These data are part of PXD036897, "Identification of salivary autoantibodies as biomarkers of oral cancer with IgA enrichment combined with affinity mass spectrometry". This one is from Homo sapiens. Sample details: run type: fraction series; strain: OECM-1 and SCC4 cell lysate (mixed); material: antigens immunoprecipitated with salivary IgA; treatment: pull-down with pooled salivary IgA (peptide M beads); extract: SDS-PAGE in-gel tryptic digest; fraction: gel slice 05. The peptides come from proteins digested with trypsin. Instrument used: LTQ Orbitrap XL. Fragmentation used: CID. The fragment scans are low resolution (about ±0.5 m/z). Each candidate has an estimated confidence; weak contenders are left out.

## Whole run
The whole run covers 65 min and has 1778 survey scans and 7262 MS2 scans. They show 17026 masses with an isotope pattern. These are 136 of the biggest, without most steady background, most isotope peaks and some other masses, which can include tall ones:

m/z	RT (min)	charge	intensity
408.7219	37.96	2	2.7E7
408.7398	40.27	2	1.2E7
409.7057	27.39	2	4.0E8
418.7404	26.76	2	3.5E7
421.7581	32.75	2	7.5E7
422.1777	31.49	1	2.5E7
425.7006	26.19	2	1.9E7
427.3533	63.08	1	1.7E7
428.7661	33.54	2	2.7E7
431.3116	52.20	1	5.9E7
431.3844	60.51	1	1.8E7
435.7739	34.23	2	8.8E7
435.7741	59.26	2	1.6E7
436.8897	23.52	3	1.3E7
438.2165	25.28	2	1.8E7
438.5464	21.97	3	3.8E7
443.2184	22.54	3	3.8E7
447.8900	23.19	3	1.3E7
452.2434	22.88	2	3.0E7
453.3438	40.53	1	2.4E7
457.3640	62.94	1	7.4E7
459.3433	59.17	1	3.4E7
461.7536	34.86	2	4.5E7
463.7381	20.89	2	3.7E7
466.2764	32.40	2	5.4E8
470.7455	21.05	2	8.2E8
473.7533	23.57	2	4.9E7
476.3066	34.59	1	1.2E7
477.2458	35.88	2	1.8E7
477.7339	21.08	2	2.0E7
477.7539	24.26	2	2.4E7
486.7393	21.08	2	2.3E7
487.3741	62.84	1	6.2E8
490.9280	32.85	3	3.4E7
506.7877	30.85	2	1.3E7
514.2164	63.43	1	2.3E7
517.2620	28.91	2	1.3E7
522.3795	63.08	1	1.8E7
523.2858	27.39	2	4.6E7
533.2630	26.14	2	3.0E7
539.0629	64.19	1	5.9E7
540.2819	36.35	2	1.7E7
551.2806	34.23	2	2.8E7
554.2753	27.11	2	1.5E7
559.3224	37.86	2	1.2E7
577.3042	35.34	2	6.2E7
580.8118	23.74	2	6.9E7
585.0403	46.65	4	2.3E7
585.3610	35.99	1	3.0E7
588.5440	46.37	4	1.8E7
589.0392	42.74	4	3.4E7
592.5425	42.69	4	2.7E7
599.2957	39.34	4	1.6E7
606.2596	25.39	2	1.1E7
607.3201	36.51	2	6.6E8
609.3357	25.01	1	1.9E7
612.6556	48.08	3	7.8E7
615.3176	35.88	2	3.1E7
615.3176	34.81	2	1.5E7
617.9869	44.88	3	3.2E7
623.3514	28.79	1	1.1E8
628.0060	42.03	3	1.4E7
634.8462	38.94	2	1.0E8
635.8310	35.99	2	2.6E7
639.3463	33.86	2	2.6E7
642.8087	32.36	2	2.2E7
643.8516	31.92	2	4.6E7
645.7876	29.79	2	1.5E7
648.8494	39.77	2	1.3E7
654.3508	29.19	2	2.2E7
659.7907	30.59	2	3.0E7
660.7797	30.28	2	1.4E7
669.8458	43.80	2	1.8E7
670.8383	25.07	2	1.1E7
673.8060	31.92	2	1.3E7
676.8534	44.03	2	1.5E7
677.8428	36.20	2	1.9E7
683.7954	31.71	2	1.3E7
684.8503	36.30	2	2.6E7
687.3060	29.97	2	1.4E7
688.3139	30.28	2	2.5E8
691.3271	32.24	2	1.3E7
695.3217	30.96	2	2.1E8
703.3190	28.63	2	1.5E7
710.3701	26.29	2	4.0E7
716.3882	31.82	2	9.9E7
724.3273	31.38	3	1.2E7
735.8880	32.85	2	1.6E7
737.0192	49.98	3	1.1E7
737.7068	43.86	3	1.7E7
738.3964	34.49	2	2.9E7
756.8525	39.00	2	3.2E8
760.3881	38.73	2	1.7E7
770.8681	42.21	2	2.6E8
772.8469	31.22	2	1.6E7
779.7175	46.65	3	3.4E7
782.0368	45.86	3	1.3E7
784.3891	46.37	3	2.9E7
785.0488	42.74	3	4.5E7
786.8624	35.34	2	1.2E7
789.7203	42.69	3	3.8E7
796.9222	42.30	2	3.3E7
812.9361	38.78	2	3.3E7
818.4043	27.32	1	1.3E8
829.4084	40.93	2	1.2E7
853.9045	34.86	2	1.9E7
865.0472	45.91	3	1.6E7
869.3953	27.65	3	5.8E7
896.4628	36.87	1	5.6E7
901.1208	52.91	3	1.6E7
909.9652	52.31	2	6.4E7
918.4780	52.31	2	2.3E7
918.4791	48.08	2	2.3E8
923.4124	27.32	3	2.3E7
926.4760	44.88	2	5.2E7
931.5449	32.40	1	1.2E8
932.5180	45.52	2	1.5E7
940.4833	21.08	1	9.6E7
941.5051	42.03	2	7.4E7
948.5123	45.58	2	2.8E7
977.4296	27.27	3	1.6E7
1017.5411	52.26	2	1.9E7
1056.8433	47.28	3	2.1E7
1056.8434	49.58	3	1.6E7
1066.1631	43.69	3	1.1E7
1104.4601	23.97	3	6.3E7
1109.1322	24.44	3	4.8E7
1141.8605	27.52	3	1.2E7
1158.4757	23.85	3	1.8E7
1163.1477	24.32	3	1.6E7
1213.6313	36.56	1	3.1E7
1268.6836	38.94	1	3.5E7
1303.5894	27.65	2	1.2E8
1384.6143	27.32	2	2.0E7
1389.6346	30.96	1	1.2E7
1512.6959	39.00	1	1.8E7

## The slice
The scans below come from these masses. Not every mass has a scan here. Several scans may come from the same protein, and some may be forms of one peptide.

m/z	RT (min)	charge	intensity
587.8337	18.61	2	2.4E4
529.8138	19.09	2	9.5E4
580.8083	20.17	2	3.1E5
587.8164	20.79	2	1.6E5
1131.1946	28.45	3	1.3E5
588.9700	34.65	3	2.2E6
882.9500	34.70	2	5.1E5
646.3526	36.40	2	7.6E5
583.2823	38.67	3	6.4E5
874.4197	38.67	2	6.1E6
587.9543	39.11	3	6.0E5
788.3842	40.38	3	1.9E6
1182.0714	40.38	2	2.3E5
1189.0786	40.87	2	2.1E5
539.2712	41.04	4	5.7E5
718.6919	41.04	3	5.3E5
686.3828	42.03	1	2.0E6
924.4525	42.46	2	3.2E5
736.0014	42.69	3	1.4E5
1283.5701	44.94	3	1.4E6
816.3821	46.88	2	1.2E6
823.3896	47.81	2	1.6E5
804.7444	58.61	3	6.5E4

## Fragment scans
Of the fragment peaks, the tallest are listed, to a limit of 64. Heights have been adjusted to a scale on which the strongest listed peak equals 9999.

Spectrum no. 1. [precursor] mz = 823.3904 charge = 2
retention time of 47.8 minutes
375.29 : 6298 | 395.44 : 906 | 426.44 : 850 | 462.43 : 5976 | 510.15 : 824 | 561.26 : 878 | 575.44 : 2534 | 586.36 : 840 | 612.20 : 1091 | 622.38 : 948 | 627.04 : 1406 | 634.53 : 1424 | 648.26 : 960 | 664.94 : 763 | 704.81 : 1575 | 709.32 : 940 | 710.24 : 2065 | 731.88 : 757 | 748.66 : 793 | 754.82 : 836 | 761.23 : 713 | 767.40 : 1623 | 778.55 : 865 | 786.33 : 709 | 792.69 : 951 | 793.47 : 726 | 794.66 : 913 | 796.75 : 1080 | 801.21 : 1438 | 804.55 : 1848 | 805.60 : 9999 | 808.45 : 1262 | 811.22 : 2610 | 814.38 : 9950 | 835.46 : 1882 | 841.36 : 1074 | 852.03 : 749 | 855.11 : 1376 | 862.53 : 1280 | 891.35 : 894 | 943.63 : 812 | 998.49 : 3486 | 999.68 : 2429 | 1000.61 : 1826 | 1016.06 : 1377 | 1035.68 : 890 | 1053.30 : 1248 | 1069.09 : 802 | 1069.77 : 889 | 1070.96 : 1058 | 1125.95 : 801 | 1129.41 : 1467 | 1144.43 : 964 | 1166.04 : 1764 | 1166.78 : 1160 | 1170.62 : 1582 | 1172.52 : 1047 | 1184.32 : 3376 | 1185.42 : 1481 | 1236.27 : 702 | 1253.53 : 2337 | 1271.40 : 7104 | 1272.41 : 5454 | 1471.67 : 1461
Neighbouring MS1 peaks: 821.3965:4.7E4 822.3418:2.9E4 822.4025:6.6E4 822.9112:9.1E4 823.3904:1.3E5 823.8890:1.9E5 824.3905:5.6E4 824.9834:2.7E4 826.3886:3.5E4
Sequence: no peptide assigned

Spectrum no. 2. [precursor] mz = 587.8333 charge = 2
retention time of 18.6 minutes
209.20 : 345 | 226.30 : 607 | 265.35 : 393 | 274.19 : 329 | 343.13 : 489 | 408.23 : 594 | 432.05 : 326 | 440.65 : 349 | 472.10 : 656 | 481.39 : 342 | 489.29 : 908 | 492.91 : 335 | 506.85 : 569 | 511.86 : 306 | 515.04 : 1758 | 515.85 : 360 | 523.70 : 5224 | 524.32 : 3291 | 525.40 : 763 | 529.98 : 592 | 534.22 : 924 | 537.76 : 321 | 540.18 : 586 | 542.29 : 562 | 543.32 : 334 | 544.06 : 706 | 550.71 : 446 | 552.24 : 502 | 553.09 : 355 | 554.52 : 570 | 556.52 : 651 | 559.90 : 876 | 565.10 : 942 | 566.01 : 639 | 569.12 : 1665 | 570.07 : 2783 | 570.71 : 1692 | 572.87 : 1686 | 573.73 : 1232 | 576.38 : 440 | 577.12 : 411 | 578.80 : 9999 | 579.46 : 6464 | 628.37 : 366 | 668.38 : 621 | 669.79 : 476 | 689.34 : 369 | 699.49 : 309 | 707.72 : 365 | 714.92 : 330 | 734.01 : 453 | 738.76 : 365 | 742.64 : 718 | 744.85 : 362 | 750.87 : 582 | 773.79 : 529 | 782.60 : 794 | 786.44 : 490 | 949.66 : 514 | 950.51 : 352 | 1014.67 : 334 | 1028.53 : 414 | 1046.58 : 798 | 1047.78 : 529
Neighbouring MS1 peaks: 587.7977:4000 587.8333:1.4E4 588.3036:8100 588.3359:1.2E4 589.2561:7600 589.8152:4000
Sequence: KPGASVKVSC[Propionamide]K
ID confidence: less likely
Runners-up: none
Protein: Immunoglobulin heavy variable 1-18 (IGHV1-18, A0A0C4DH31) (or a close relative), if the peptide is right
Identified fragments:
  209.20 b2-NH3
  226.30 b2
  408.23 y3
  489.29 y4-H2O
  515.04 b10²⁺ or y10-H2O²⁺
  523.70 y10²⁺
  578.80 precursor-H2O²⁺
  668.38 b7
  949.66 y9
  950.51 y9 13C
  1046.58 y10

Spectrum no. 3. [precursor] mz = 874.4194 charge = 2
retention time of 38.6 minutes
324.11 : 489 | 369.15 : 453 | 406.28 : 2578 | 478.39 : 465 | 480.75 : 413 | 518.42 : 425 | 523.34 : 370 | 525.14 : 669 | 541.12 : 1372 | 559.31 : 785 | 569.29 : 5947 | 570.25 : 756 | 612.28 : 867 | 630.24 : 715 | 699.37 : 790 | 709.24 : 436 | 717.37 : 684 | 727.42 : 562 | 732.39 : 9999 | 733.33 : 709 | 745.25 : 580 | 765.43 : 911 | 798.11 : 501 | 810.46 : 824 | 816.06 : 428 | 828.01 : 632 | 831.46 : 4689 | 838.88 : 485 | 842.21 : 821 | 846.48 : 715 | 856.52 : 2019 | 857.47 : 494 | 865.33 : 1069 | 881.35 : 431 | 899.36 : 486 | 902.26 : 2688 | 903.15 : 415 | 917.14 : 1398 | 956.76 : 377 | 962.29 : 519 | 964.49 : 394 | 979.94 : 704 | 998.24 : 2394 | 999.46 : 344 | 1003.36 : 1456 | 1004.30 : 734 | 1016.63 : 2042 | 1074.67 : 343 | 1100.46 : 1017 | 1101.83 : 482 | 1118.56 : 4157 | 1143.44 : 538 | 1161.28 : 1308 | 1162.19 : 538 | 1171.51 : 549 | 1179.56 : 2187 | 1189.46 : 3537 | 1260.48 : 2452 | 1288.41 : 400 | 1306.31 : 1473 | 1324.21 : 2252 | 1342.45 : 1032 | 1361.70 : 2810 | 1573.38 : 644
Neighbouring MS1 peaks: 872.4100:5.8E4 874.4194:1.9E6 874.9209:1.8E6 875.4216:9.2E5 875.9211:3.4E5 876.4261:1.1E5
Sequence: LSSVTAADTAVYYC[Carbamidomethyl]AR
ID confidence: almost certain
Runners-up: none
Protein: Immunoglobulin heavy variable 4-39 (IGHV4-39, P01824) (or a close relative)
Identified fragments:
  369.15 b4-H2O
  406.28 y3
  541.12 b6-H2O
  559.31 b6
  569.29 y4
  570.25 y4 13C
  612.28 b7-H2O
  630.24 b7
  717.37 a8
  727.42 b8-H2O
  732.39 y5
  733.33 y5 13C
  745.25 b8
  765.43 y14-H2O²⁺
  831.46 y6
  846.48 b9
  865.33 precursor-H2O²⁺
  899.36 b10-H2O
  902.26 y7
  903.15 y7 13C
  1003.36 y8
  1004.30 y8 13C
  1016.63 b11
  1100.46 y9-H2O
  1118.56 y9
  1171.51 y10-H2O
  1179.56 b12
  1189.46 y10
  1260.48 y11
  1342.45 b13
  1361.70 y12

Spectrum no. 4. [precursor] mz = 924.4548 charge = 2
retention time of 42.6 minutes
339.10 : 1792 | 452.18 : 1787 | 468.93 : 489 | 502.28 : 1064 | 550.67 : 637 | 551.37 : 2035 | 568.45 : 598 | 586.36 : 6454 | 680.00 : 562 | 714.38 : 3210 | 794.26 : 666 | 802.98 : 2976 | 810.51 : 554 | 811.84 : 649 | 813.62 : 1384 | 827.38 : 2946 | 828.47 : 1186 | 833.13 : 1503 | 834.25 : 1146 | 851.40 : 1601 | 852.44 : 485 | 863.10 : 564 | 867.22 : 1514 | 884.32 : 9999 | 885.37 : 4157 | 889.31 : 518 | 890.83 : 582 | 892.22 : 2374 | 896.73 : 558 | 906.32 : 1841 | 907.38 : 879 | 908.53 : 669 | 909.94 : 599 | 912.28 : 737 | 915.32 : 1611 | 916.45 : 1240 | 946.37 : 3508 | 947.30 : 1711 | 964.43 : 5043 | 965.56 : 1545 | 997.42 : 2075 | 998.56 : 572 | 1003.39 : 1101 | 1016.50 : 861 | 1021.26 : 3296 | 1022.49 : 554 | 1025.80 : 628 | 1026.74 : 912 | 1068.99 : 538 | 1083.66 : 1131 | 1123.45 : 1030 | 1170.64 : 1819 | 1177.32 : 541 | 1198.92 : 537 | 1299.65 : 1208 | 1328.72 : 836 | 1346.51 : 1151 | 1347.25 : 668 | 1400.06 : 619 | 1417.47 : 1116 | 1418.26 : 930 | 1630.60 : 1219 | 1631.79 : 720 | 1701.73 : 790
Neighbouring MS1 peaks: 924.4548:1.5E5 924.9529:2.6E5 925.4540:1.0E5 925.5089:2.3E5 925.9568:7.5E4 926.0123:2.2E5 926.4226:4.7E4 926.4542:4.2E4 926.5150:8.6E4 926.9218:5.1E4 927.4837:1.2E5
Sequence: GSVTFHC[Trioxidation]ALGPEVANVAK
ID confidence: more likely than not
Runners-up: none
Protein: Polymeric immunoglobulin receptor (PIGR, P01833), if the peptide is right
Identified fragments:
  502.28 y5
  802.98 y15²⁺
  827.38 y8
  828.47 y8 13C
  833.13 b8-H2O
  851.40 b17²⁺ or b8
  884.32 y9
  885.37 y9 13C
  915.32 precursor-H2O²⁺
  946.37 b9-H2O
  947.30 b9-H2O 13C
  964.43 b9
  965.56 b9 13C
  997.42 y10
  998.56 y10 13C
  1003.39 b10-H2O
  1021.26 b10
  1346.51 b13
  1417.47 b14
  1630.60 b16
  1631.79 b16 13C
  1701.73 b17

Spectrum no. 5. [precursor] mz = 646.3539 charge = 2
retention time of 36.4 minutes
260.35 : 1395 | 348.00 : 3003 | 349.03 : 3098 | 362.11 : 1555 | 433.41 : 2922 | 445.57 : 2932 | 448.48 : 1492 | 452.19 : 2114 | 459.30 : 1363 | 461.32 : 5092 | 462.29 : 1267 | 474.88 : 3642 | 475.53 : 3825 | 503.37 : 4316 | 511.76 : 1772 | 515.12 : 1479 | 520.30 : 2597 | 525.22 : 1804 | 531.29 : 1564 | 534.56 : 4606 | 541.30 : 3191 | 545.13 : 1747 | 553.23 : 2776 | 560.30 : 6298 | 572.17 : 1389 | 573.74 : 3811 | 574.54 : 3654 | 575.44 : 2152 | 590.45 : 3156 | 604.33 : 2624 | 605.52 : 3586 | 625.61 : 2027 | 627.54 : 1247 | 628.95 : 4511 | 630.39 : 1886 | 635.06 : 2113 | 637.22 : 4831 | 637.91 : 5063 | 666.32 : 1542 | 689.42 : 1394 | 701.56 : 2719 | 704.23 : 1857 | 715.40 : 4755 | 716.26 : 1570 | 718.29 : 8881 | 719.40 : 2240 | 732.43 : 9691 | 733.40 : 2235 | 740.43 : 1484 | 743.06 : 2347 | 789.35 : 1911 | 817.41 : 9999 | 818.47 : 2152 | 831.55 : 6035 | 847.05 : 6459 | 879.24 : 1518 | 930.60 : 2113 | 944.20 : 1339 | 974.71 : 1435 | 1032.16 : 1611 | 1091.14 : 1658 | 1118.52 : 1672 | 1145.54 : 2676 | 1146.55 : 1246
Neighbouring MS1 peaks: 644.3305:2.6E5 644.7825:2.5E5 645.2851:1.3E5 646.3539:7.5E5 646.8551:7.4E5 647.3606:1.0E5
Sequence: no peptide assigned

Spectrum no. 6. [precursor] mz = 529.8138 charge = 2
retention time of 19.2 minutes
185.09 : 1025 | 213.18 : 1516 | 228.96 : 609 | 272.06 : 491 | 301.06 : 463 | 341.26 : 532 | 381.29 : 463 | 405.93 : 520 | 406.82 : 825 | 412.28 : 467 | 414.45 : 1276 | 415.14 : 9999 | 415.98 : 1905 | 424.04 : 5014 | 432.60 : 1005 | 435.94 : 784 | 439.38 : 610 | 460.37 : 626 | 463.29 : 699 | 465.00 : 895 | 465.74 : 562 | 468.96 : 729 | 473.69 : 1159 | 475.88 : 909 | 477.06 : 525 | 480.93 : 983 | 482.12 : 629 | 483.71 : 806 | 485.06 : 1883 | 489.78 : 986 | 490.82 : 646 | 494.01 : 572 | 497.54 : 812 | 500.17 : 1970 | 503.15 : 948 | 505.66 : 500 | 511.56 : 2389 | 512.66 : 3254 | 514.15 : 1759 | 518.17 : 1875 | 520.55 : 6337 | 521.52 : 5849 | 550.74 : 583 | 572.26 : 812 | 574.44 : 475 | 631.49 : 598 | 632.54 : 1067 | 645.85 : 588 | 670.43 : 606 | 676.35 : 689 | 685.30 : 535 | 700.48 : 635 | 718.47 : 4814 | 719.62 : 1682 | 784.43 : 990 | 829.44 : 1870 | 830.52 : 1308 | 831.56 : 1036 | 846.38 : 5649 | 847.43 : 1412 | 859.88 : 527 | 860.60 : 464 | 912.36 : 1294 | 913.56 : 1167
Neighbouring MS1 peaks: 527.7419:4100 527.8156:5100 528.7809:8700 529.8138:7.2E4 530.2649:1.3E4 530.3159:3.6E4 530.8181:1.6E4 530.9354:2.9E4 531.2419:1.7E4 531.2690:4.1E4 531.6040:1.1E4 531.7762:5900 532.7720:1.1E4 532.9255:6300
Sequence: LVQSGAEVKK
ID confidence: almost certain
Runners-up: none
Protein: Immunoglobulin heavy variable 1-18 (IGHV1-18, A0A0C4DH31) (or a close relative)
Identified fragments:
  185.09 a2
  213.18 b2
  341.26 b3
  424.04 y8²⁺
  485.06 b5
  503.15 y4
  520.55 precursor-H2O²⁺
  574.44 y5
  631.49 y6
  685.30 b7
  718.47 y7
  719.62 y7 13C
  784.43 b8
  829.44 y8-NH3
  846.38 y8
  847.43 y8 13C
  912.36 b9

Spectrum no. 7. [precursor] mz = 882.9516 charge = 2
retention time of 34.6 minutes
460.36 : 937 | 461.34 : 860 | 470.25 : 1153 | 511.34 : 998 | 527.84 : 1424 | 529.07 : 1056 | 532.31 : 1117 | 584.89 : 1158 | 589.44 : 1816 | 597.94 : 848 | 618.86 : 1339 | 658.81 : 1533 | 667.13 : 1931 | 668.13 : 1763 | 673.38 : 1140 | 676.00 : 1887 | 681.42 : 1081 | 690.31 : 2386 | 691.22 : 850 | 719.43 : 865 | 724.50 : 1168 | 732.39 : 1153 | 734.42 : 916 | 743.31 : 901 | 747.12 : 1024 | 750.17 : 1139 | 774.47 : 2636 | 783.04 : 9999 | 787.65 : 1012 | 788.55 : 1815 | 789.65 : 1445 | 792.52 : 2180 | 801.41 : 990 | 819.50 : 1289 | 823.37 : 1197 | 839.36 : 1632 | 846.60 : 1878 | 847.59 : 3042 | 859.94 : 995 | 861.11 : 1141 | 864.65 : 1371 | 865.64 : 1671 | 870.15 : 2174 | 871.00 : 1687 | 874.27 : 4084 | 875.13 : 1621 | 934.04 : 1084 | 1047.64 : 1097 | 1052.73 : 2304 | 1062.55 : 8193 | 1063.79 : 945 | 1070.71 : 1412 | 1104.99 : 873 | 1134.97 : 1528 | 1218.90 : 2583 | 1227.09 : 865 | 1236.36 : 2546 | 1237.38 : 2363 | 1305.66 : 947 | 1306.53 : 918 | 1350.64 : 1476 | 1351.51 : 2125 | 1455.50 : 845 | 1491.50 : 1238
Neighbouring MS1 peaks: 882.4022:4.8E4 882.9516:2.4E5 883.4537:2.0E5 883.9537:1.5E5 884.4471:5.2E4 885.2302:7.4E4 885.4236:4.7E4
Sequence: TVTINC[Propionamide]PFKTENAQK
ID confidence: highly likely
Runners-up: none
Protein: Polymeric immunoglobulin receptor (PIGR, P01833)
Identified fragments:
  460.36 y4
  511.34 b5-H2O
  589.44 y5
  618.86 y10²⁺
  673.38 y6-NH3
  676.00 y11²⁺
  690.31 y6
  691.22 y6 13C
  732.39 y12²⁺
  783.04 y13²⁺
  874.27 precursor-H2O²⁺
  1062.55 y9
  1305.66 b11
  1306.53 b11 13C
  1350.64 y11

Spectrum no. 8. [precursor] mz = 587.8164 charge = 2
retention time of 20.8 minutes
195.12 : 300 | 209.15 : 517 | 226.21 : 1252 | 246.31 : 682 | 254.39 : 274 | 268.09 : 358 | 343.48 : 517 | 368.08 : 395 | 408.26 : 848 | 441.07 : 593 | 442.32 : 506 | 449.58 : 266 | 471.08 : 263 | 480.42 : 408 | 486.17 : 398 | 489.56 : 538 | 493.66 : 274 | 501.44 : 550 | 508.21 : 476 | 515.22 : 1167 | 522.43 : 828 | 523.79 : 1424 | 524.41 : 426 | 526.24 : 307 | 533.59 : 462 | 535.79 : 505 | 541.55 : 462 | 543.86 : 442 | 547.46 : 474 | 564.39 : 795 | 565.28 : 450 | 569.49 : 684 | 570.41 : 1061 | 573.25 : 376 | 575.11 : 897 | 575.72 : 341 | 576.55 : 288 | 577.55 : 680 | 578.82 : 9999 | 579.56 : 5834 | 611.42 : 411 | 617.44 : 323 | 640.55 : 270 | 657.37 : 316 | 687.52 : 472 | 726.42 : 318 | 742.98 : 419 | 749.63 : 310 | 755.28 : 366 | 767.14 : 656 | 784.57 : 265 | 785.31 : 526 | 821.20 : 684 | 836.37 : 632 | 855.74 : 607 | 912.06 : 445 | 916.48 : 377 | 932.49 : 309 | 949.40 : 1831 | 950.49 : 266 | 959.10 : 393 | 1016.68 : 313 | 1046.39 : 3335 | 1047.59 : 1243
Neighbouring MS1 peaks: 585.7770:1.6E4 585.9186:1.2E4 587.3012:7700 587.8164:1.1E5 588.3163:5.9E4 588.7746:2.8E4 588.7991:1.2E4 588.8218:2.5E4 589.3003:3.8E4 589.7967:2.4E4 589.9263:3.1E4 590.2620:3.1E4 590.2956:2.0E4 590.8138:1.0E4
Sequence: QPGASVKVSC[Propionamide]K
ID confidence: about even
Runners-up: none
Protein: Probable non-functional immunoglobulin heavy variable 7-81 (IGHV7-81, A0A0B4J1V7), if the peptide is right
Identified fragments:
  226.21 b2
  408.26 y3
  441.07 b5
  523.79 y10²⁺
  578.82 precursor-H2O²⁺
  579.56 precursor-NH3²⁺
  821.20 y7
  836.37 b9-H2O
  949.40 y9
  950.49 y9 13C
  1046.39 y10
  1047.59 y10 13C

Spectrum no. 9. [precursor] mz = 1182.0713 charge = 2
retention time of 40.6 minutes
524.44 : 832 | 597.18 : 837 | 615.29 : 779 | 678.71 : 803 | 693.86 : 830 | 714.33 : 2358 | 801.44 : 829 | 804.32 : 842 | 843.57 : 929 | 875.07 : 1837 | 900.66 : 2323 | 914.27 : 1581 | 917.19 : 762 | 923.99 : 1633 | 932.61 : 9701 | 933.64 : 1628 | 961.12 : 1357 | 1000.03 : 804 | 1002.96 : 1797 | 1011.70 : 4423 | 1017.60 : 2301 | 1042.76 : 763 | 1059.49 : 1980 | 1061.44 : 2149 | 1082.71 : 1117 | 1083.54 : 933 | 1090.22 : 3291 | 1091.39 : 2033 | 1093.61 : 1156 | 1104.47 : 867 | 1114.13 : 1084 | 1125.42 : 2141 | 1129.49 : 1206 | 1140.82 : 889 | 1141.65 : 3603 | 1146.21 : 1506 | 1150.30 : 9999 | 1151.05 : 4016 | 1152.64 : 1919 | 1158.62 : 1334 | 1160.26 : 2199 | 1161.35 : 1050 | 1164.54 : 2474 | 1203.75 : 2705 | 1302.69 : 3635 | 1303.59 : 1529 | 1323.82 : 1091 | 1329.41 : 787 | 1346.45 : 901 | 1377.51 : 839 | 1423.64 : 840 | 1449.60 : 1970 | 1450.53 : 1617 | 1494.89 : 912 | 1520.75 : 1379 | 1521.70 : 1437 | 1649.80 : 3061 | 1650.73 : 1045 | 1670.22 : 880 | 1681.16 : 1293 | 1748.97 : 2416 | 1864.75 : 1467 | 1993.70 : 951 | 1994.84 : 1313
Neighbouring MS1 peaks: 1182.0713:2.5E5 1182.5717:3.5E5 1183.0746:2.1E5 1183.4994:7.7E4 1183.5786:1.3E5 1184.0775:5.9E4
Sequence: LAGKPTHVNVSVVM[Oxidation]AEVDGTC[Carbamidomethyl]Y
ID confidence: almost certain
Runners-up: none
Protein: Isoform 1 of Immunoglobulin heavy constant alpha 1 (IGHA1, P01876-1)
Identified fragments:
  597.18 y5-H2O
  615.29 y5
  714.33 y6
  875.07 b17²⁺
  900.66 b9-H2O
  914.27 y8
  932.61 b18²⁺
  961.12 b19²⁺
  1011.70 b20²⁺
  1017.60 b10
  1061.44 y9
  1090.22 y20²⁺
  1203.75 b12
  1302.69 b13
  1303.59 b13 13C
  1346.45 y12
  1520.75 b15
  1521.70 b15 13C
  1649.80 b16
  1650.73 b16 13C
  1748.97 b17

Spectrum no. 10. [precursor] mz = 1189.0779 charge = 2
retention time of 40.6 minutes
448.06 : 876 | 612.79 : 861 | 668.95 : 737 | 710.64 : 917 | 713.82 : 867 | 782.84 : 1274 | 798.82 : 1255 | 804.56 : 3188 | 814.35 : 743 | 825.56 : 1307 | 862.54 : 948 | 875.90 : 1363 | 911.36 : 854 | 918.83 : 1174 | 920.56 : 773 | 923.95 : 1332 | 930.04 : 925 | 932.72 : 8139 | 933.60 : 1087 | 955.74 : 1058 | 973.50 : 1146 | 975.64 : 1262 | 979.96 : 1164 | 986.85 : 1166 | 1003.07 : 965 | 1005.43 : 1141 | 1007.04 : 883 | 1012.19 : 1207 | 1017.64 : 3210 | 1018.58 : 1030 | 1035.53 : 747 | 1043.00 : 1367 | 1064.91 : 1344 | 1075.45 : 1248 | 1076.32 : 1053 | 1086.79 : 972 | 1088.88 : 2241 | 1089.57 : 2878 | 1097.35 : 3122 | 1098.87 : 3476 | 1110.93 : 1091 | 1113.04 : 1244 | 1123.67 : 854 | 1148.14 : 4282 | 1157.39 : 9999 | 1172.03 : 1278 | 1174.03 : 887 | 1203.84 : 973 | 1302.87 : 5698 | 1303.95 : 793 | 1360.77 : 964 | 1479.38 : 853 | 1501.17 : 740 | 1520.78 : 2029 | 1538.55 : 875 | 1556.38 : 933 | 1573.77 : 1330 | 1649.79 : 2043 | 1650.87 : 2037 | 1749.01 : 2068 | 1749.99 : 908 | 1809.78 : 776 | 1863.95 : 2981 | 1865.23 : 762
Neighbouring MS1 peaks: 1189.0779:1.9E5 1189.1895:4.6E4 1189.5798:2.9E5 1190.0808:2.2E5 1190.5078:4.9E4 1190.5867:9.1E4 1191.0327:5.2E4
Relative to scan 9, this peptide measures about 14.01 Da heavier. The peaks in common include that scan's b10, b12, b13, b15, b16, b17 and b18²⁺. Shifted by that mass, divided by the ion's charge: scan 9's y9 to 1075.45, y12 to 1360.77, y20²⁺ to 1097.35.
Sequence: LAGKPTHVNVSVVM[Oxidation]AEVDGTC[Propionamide]Y
ID confidence: more likely than not
Runners-up: none
Protein: Isoform 1 of Immunoglobulin heavy constant alpha 1 (IGHA1, P01876-1), if the peptide is right
Identified fragments:
  804.56 b8
  825.56 b16²⁺
  911.36 y8-NH3
  932.72 b18²⁺
  1017.64 b10
  1018.58 b10 13C
  1075.45 y9
  1076.32 y9 13C
  1097.35 y20²⁺
  1098.87 b21²⁺
  1203.84 b12
  1302.87 b13
  1303.95 b13 13C
  1360.77 y12
  1520.78 b15
  1573.77 y14
  1649.79 b16
  1650.87 b16 13C
  1749.01 b17
  1749.99 b17 13C
  1809.78 y16
  1863.95 b18

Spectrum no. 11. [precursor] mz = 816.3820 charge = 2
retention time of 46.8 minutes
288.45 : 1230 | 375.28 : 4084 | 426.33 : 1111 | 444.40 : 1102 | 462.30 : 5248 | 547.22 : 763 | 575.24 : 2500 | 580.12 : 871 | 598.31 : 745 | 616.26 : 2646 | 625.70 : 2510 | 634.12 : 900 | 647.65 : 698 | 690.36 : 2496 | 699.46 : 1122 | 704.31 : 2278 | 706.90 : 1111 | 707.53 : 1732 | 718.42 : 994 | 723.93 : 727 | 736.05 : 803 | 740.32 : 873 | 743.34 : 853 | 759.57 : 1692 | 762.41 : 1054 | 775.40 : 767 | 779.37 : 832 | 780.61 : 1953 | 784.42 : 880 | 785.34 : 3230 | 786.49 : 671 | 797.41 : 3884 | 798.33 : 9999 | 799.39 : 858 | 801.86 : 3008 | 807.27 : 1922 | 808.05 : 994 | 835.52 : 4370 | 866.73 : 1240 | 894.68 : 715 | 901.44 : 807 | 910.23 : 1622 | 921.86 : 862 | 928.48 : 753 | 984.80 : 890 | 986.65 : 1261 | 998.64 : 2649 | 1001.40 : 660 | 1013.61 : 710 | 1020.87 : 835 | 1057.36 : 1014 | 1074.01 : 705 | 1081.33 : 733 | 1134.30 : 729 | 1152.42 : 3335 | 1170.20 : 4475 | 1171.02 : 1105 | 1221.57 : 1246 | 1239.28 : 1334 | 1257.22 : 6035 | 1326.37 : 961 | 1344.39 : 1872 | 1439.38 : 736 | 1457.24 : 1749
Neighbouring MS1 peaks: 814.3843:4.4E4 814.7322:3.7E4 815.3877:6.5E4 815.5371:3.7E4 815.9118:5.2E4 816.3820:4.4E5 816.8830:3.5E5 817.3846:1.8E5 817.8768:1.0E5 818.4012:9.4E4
Sequence: DTSASTAYMELSSLR
ID confidence: almost certain
Runners-up: none
Protein: Immunoglobulin heavy variable 1-3 (IGHV1-3, A0A0C4DH29)
Identified fragments:
  375.28 y3
  462.30 y4
  575.24 y5
  616.26 b7-H2O
  634.12 b7
  704.31 y6
  779.37 b8-H2O
  797.41 b8
  807.27 precursor-H2O²⁺
  835.52 y7
  910.23 b9-H2O
  928.48 b9
  998.64 y8
  1057.36 b10
  1152.42 b11-H2O
  1170.20 y10 or b11
  1257.22 b12 or y11
  1326.37 b13-H2O
  1344.39 b13
  1439.38 b14-H2O

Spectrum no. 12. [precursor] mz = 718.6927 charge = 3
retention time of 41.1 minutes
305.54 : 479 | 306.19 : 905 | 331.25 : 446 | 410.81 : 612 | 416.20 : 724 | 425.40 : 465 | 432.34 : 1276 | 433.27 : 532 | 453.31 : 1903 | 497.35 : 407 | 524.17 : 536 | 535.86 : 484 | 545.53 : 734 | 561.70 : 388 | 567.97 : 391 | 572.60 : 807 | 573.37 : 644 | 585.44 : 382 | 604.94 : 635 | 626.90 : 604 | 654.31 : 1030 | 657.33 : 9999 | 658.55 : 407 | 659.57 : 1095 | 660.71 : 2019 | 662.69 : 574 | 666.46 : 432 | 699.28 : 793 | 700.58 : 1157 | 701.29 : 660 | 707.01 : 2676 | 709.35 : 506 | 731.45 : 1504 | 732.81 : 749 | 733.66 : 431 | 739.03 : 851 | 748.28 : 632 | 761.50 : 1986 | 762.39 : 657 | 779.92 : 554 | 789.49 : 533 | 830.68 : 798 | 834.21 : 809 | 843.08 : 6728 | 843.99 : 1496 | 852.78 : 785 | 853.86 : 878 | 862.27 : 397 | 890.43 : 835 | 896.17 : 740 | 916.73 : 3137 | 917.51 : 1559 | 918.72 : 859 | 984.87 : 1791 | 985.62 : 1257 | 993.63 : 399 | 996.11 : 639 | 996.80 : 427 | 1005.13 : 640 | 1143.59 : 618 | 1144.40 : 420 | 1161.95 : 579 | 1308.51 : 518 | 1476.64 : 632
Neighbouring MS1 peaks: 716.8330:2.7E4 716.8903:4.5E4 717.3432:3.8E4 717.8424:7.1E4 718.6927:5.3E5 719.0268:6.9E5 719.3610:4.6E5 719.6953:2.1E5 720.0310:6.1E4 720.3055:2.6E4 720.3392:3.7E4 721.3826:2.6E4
Sequence: QGHFYGETAAVYVAVEERK
ID confidence: almost certain
Runners-up: none
Protein: Polymeric immunoglobulin receptor (PIGR, P01833)
Identified fragments:
  306.19 b3-NH3
  432.34 y3
  453.31 b4-NH3
  497.35 y8²⁺
  572.60 b11-H2O²⁺
  657.33 y17³⁺
  659.57 y12-H2O²⁺
  660.71 y5
  731.45 y6
  739.03 b14-H2O²⁺
  761.50 y14²⁺
  830.68 y7
  834.21 y15-H2O²⁺
  843.08 y15²⁺
  862.27 b16²⁺
  916.73 y16²⁺
  984.87 y17²⁺
  993.63 y8

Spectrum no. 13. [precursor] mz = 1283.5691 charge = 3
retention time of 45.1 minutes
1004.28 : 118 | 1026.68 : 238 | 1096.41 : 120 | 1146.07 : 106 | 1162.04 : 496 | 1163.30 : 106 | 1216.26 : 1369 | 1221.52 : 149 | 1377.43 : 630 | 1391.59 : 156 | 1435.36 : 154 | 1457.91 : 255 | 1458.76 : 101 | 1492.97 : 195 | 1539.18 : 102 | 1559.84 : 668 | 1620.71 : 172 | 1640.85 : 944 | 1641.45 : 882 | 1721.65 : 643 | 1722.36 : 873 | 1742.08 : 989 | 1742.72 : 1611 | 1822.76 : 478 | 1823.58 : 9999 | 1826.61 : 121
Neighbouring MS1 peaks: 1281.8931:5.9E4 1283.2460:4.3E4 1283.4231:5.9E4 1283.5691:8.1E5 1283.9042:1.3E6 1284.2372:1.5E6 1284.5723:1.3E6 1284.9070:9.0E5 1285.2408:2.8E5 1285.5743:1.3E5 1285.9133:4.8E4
Sequence: no reliable match

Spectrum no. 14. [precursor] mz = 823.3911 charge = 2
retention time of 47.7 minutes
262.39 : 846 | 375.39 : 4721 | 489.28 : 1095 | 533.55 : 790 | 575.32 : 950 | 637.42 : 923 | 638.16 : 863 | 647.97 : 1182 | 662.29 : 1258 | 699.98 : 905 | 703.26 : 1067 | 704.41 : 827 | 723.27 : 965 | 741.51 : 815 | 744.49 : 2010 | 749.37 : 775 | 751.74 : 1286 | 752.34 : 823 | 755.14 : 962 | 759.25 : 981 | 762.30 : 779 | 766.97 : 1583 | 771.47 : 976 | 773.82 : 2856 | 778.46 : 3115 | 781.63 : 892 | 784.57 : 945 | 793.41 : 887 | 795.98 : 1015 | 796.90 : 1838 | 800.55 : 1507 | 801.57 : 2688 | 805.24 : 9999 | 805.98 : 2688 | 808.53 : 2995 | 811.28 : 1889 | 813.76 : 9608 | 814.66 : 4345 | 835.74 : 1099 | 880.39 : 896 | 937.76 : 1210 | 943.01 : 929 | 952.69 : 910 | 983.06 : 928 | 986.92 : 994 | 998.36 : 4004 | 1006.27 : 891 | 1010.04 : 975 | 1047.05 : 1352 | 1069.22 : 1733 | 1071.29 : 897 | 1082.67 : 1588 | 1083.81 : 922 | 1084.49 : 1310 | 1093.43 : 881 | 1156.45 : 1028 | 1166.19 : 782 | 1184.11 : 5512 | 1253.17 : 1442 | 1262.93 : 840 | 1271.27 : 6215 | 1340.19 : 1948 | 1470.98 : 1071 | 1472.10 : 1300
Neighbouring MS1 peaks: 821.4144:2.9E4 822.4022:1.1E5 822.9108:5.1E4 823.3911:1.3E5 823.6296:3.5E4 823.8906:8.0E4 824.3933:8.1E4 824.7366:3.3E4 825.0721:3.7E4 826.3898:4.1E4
Sequence: no confident match

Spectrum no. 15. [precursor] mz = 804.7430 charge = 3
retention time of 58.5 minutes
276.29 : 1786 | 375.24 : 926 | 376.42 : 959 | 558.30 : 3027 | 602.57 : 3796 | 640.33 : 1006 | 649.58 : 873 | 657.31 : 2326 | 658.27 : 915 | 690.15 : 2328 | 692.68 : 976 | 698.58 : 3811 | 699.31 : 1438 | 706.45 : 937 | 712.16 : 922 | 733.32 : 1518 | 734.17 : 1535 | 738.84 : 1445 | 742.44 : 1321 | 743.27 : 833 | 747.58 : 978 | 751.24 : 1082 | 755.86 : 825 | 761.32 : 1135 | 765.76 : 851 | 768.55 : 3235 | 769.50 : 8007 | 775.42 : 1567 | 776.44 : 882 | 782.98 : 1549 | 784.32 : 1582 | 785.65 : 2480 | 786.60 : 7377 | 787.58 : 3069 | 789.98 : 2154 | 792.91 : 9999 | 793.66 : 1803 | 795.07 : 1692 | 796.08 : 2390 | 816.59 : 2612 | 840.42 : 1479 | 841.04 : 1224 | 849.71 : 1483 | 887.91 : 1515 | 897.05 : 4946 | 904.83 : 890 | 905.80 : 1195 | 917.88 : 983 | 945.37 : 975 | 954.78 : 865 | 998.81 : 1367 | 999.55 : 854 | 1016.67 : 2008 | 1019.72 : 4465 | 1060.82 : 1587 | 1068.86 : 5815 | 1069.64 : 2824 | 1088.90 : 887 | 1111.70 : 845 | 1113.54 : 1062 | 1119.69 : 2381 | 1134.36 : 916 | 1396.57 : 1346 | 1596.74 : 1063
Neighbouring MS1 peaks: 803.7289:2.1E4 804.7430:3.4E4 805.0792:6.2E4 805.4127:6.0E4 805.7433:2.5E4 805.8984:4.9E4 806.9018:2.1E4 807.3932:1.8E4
Sequence: AFVNC[Trioxidation]DENSRLVSLTLNLVTR
ID confidence: more likely than not
Runners-up: none
Protein: Polymeric immunoglobulin receptor (PIGR, P01833), if the peptide is right
Identified fragments:
  276.29 y2
  375.24 y3
  558.30 y10²⁺
  602.57 y5
  640.33 b11-H2O²⁺
  649.58 b11²⁺
  690.15 b12-H2O²⁺
  699.31 y18³⁺ or b12²⁺
  742.44 b13²⁺
  789.98 b14-H2O²⁺
  816.59 y7
  897.05 b16-H2O²⁺
  1016.67 y9
  1019.72 b18²⁺
  1068.86 b19²⁺
  1119.69 b20²⁺
  1396.57 b12
  1596.74 b14

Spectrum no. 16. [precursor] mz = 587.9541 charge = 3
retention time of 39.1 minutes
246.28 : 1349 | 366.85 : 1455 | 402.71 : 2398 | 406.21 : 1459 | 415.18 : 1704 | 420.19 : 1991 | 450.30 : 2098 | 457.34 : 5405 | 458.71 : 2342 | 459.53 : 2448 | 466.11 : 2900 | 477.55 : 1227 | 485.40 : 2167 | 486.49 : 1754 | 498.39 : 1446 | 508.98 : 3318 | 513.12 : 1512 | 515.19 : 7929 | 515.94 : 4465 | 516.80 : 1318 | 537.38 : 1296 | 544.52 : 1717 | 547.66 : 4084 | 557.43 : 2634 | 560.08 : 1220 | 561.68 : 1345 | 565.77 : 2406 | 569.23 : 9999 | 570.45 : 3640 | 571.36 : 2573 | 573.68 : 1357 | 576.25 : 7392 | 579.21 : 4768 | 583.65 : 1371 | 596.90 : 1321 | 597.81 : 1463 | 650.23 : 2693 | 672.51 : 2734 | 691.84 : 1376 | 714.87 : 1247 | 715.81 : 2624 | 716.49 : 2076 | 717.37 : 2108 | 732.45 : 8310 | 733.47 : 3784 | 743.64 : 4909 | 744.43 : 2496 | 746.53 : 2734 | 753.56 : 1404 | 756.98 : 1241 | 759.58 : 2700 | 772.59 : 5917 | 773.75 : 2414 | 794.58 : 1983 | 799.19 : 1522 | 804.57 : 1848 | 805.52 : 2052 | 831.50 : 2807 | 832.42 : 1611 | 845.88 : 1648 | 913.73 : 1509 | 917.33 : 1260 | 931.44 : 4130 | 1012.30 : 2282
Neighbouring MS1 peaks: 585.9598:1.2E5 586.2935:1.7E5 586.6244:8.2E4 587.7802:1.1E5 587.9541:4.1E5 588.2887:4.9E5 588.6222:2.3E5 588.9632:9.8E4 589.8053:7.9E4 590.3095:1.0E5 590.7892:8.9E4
Sequence: LSSVTAADTAVYYC[Propionamide]AR
ID confidence: about even
Runners-up: none
Protein: Immunoglobulin heavy variable 4-39 (IGHV4-39, P01824) (or a close relative), if the peptide is right
Identified fragments:
  246.28 y2
  420.19 y3
  459.53 b10²⁺
  508.98 b11²⁺
  794.58 b15²⁺
  917.33 b10

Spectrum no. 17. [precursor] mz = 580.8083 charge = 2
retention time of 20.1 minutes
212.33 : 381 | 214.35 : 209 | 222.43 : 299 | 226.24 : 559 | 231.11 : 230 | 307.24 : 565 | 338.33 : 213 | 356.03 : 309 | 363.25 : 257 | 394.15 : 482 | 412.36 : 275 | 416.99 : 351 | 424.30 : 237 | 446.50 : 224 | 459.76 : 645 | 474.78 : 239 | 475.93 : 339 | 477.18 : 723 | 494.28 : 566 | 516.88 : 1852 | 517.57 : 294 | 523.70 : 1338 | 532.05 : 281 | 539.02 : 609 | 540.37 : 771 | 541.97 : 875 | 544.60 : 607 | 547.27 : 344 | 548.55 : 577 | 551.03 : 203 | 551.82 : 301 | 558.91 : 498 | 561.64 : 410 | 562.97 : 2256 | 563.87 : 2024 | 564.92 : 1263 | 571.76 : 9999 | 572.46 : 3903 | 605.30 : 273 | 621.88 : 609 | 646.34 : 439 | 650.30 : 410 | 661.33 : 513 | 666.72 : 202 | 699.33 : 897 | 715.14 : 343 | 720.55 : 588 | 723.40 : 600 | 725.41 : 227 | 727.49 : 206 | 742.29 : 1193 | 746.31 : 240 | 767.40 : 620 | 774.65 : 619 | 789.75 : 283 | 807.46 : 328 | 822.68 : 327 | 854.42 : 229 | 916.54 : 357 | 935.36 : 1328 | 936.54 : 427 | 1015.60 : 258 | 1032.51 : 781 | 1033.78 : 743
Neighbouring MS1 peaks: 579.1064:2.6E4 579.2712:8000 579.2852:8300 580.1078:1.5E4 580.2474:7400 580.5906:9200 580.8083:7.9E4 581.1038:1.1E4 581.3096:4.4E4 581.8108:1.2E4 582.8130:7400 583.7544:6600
Sequence: QPGASVKVSC[Carbamidomethyl]K
ID confidence: almost certain
Runners-up: none
Protein: Probable non-functional immunoglobulin heavy variable 7-81 (IGHV7-81, A0A0B4J1V7)
Identified fragments:
  226.24 b2
  307.24 y2
  394.15 y3
  516.88 y10²⁺
  540.37 b6
  571.76 precursor-H2O²⁺
  650.30 b7-H2O
  767.40 b8
  807.46 y7
  854.42 b9
  935.36 y9
  936.54 y9 13C
  1032.51 y10

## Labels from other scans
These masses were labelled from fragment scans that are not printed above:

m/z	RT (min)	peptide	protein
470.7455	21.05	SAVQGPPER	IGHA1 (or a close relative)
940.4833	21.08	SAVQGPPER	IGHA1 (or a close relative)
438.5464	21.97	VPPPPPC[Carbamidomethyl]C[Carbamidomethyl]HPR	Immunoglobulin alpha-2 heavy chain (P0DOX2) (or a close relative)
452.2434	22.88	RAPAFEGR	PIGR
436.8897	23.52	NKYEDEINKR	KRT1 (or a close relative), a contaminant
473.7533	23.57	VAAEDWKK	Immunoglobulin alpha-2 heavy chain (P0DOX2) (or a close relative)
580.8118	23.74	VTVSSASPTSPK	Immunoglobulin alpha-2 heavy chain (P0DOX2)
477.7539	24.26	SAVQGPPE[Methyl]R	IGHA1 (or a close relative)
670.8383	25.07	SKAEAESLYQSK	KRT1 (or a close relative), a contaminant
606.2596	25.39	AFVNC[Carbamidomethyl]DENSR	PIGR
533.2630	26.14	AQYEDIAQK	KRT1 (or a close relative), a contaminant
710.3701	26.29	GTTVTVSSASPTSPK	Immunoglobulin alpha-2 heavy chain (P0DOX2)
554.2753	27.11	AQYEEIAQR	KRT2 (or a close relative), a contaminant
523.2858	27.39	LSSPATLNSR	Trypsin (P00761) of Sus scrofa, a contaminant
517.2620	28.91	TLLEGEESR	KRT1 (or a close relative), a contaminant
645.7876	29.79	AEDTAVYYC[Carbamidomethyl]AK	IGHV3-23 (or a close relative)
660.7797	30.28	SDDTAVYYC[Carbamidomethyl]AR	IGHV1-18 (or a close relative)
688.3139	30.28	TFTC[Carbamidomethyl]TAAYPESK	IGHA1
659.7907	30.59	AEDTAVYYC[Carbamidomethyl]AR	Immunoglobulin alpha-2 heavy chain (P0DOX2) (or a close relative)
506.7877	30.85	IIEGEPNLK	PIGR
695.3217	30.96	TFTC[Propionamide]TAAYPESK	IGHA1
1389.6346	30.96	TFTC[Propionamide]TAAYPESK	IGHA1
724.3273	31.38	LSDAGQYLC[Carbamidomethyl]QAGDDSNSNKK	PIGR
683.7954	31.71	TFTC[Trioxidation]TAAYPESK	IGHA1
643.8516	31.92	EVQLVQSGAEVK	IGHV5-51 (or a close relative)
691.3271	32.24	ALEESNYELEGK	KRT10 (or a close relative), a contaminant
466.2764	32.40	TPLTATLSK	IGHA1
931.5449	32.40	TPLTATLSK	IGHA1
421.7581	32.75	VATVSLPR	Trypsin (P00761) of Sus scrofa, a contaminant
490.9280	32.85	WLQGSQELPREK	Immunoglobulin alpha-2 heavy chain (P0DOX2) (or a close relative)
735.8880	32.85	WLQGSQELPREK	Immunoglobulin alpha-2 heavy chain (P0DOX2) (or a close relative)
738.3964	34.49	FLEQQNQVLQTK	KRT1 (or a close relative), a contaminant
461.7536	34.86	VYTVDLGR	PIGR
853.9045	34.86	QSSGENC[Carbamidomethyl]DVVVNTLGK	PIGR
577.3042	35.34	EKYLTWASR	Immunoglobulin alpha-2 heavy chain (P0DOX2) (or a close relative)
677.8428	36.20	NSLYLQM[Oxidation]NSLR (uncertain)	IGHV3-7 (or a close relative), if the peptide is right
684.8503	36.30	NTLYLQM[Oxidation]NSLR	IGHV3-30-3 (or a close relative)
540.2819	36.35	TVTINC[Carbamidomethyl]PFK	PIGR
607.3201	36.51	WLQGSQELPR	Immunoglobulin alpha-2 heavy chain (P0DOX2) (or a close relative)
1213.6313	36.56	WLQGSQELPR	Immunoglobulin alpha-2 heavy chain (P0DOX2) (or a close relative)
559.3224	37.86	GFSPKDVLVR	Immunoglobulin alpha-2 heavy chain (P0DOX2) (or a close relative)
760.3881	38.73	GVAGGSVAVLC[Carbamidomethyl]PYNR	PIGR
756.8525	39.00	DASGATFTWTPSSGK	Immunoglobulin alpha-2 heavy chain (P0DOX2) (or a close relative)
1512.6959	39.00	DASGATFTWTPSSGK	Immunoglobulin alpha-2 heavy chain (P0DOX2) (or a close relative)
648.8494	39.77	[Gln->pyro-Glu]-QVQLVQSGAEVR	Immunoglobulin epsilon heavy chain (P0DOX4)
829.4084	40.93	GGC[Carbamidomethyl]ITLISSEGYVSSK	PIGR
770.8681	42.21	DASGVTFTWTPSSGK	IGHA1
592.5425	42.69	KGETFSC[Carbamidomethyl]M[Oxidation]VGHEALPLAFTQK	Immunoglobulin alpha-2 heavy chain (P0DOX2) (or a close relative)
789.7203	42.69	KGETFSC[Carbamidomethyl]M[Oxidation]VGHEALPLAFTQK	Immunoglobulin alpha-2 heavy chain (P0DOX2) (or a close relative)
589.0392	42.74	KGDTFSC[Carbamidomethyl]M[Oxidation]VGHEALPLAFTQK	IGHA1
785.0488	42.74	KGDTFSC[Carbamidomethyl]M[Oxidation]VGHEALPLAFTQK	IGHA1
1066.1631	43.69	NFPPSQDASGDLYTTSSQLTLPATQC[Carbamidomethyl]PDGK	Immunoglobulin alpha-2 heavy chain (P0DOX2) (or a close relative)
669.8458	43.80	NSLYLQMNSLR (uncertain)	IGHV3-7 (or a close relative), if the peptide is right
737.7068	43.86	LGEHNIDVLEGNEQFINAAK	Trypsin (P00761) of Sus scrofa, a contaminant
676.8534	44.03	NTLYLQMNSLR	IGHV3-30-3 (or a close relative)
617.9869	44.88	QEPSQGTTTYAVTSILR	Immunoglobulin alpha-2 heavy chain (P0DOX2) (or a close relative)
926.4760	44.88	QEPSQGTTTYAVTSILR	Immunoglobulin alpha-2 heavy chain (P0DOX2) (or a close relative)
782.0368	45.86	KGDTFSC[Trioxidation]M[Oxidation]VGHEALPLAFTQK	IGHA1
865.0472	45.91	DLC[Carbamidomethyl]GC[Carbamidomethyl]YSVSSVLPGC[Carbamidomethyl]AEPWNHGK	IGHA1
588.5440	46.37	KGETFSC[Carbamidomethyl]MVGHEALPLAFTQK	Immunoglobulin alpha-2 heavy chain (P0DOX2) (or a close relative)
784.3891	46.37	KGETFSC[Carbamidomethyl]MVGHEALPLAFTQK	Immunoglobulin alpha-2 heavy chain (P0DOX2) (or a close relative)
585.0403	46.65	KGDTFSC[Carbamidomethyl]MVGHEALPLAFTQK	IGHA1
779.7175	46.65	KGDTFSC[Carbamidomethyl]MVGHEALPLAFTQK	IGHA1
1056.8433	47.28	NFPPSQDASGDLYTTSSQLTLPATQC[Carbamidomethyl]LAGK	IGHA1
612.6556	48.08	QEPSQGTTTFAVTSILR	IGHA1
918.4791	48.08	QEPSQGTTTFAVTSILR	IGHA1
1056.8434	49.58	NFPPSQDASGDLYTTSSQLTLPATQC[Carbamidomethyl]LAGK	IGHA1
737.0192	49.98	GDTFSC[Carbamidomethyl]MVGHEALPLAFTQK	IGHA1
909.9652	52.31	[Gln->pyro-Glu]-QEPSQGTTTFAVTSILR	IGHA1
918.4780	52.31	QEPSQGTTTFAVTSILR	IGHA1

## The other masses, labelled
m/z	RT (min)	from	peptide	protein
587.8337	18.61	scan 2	KPGASVKVSC[Propionamide]K (only a guess)	IGHV1-18 (or a close relative), if the peptide is right
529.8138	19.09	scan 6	LVQSGAEVKK	IGHV1-18 (or a close relative)
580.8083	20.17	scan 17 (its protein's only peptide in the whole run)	QPGASVKVSC[Carbamidomethyl]K	IGHV7-81 (rests on one peptide)
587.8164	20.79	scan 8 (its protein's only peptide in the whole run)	QPGASVKVSC[Propionamide]K (only a guess)	IGHV7-81, if the peptide is right (rests on one peptide)
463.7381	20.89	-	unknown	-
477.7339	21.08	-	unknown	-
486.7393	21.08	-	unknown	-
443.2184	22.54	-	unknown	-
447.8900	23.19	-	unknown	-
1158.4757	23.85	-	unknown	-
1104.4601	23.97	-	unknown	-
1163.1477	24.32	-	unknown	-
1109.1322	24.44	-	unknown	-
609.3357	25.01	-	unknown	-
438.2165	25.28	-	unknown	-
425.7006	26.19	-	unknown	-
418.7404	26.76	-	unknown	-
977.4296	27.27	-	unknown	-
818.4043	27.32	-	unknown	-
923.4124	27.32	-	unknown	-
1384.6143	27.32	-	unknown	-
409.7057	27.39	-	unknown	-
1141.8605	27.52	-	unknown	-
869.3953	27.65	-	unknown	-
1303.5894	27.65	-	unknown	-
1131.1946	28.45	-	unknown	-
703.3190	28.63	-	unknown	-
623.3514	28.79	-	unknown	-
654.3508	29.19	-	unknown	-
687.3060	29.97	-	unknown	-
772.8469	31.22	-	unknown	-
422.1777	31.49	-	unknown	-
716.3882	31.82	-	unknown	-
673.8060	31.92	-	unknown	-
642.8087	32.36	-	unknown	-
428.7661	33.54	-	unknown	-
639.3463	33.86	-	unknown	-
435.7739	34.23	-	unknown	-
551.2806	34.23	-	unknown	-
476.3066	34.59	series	probably a PEG-type polymer or detergent, one of a series with steps of C2H4O	-
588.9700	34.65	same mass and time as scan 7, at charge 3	TVTINC[Propionamide]PFKTENAQK	PIGR
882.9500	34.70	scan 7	TVTINC[Propionamide]PFKTENAQK	PIGR
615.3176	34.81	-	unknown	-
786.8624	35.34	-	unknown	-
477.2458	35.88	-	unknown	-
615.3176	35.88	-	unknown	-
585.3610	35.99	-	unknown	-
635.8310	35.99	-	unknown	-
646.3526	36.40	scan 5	unknown	-
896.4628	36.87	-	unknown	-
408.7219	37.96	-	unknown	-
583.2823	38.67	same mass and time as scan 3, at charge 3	LSSVTAADTAVYYC[Carbamidomethyl]AR	IGHV4-39 (or a close relative)
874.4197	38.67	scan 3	LSSVTAADTAVYYC[Carbamidomethyl]AR	IGHV4-39 (or a close relative)
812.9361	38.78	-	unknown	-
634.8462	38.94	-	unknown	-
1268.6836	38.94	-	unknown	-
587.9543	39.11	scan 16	LSSVTAADTAVYYC[Propionamide]AR (only a guess)	IGHV4-39 (or a close relative), if the peptide is right
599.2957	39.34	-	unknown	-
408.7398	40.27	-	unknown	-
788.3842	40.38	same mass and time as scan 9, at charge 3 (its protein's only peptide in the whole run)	LAGKPTHVNVSVVM[Oxidation]AEVDGTC[Carbamidomethyl]Y	IGHA1 (rests on one peptide)
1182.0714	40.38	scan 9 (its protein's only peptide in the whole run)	LAGKPTHVNVSVVM[Oxidation]AEVDGTC[Carbamidomethyl]Y	IGHA1 (rests on one peptide)
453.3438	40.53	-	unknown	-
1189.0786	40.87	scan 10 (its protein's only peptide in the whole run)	LAGKPTHVNVSVVM[Oxidation]AEVDGTC[Propionamide]Y (uncertain)	IGHA1, if the peptide is right (rests on one peptide)
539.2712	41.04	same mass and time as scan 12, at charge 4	QGHFYGETAAVYVAVEERK	PIGR
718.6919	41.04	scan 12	QGHFYGETAAVYVAVEERK	PIGR
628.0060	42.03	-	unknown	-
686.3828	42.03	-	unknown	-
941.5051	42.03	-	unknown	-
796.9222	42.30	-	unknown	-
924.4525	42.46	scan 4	GSVTFHC[Trioxidation]ALGPEVANVAK (uncertain)	PIGR, if the peptide is right
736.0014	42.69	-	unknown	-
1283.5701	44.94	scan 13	unknown	-
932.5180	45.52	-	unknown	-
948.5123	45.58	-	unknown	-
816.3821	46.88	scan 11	DTSASTAYMELSSLR	IGHV1-3
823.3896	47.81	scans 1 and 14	unknown	-
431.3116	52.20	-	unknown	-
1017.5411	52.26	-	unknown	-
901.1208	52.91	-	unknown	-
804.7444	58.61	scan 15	AFVNC[Trioxidation]DENSRLVSLTLNLVTR (uncertain)	PIGR, if the peptide is right
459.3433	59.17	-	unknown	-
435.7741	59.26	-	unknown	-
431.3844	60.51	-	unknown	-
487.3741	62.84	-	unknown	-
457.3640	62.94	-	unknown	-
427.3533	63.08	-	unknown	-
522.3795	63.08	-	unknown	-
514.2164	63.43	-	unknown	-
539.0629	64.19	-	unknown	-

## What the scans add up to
- Scans 7 and 12: 2 peptides of Polymeric immunoglobulin receptor (PIGR, P01833). These scans cover residues 147-161 and 548-566 of its 764 residues. Scans 4 and 15 may belong here too.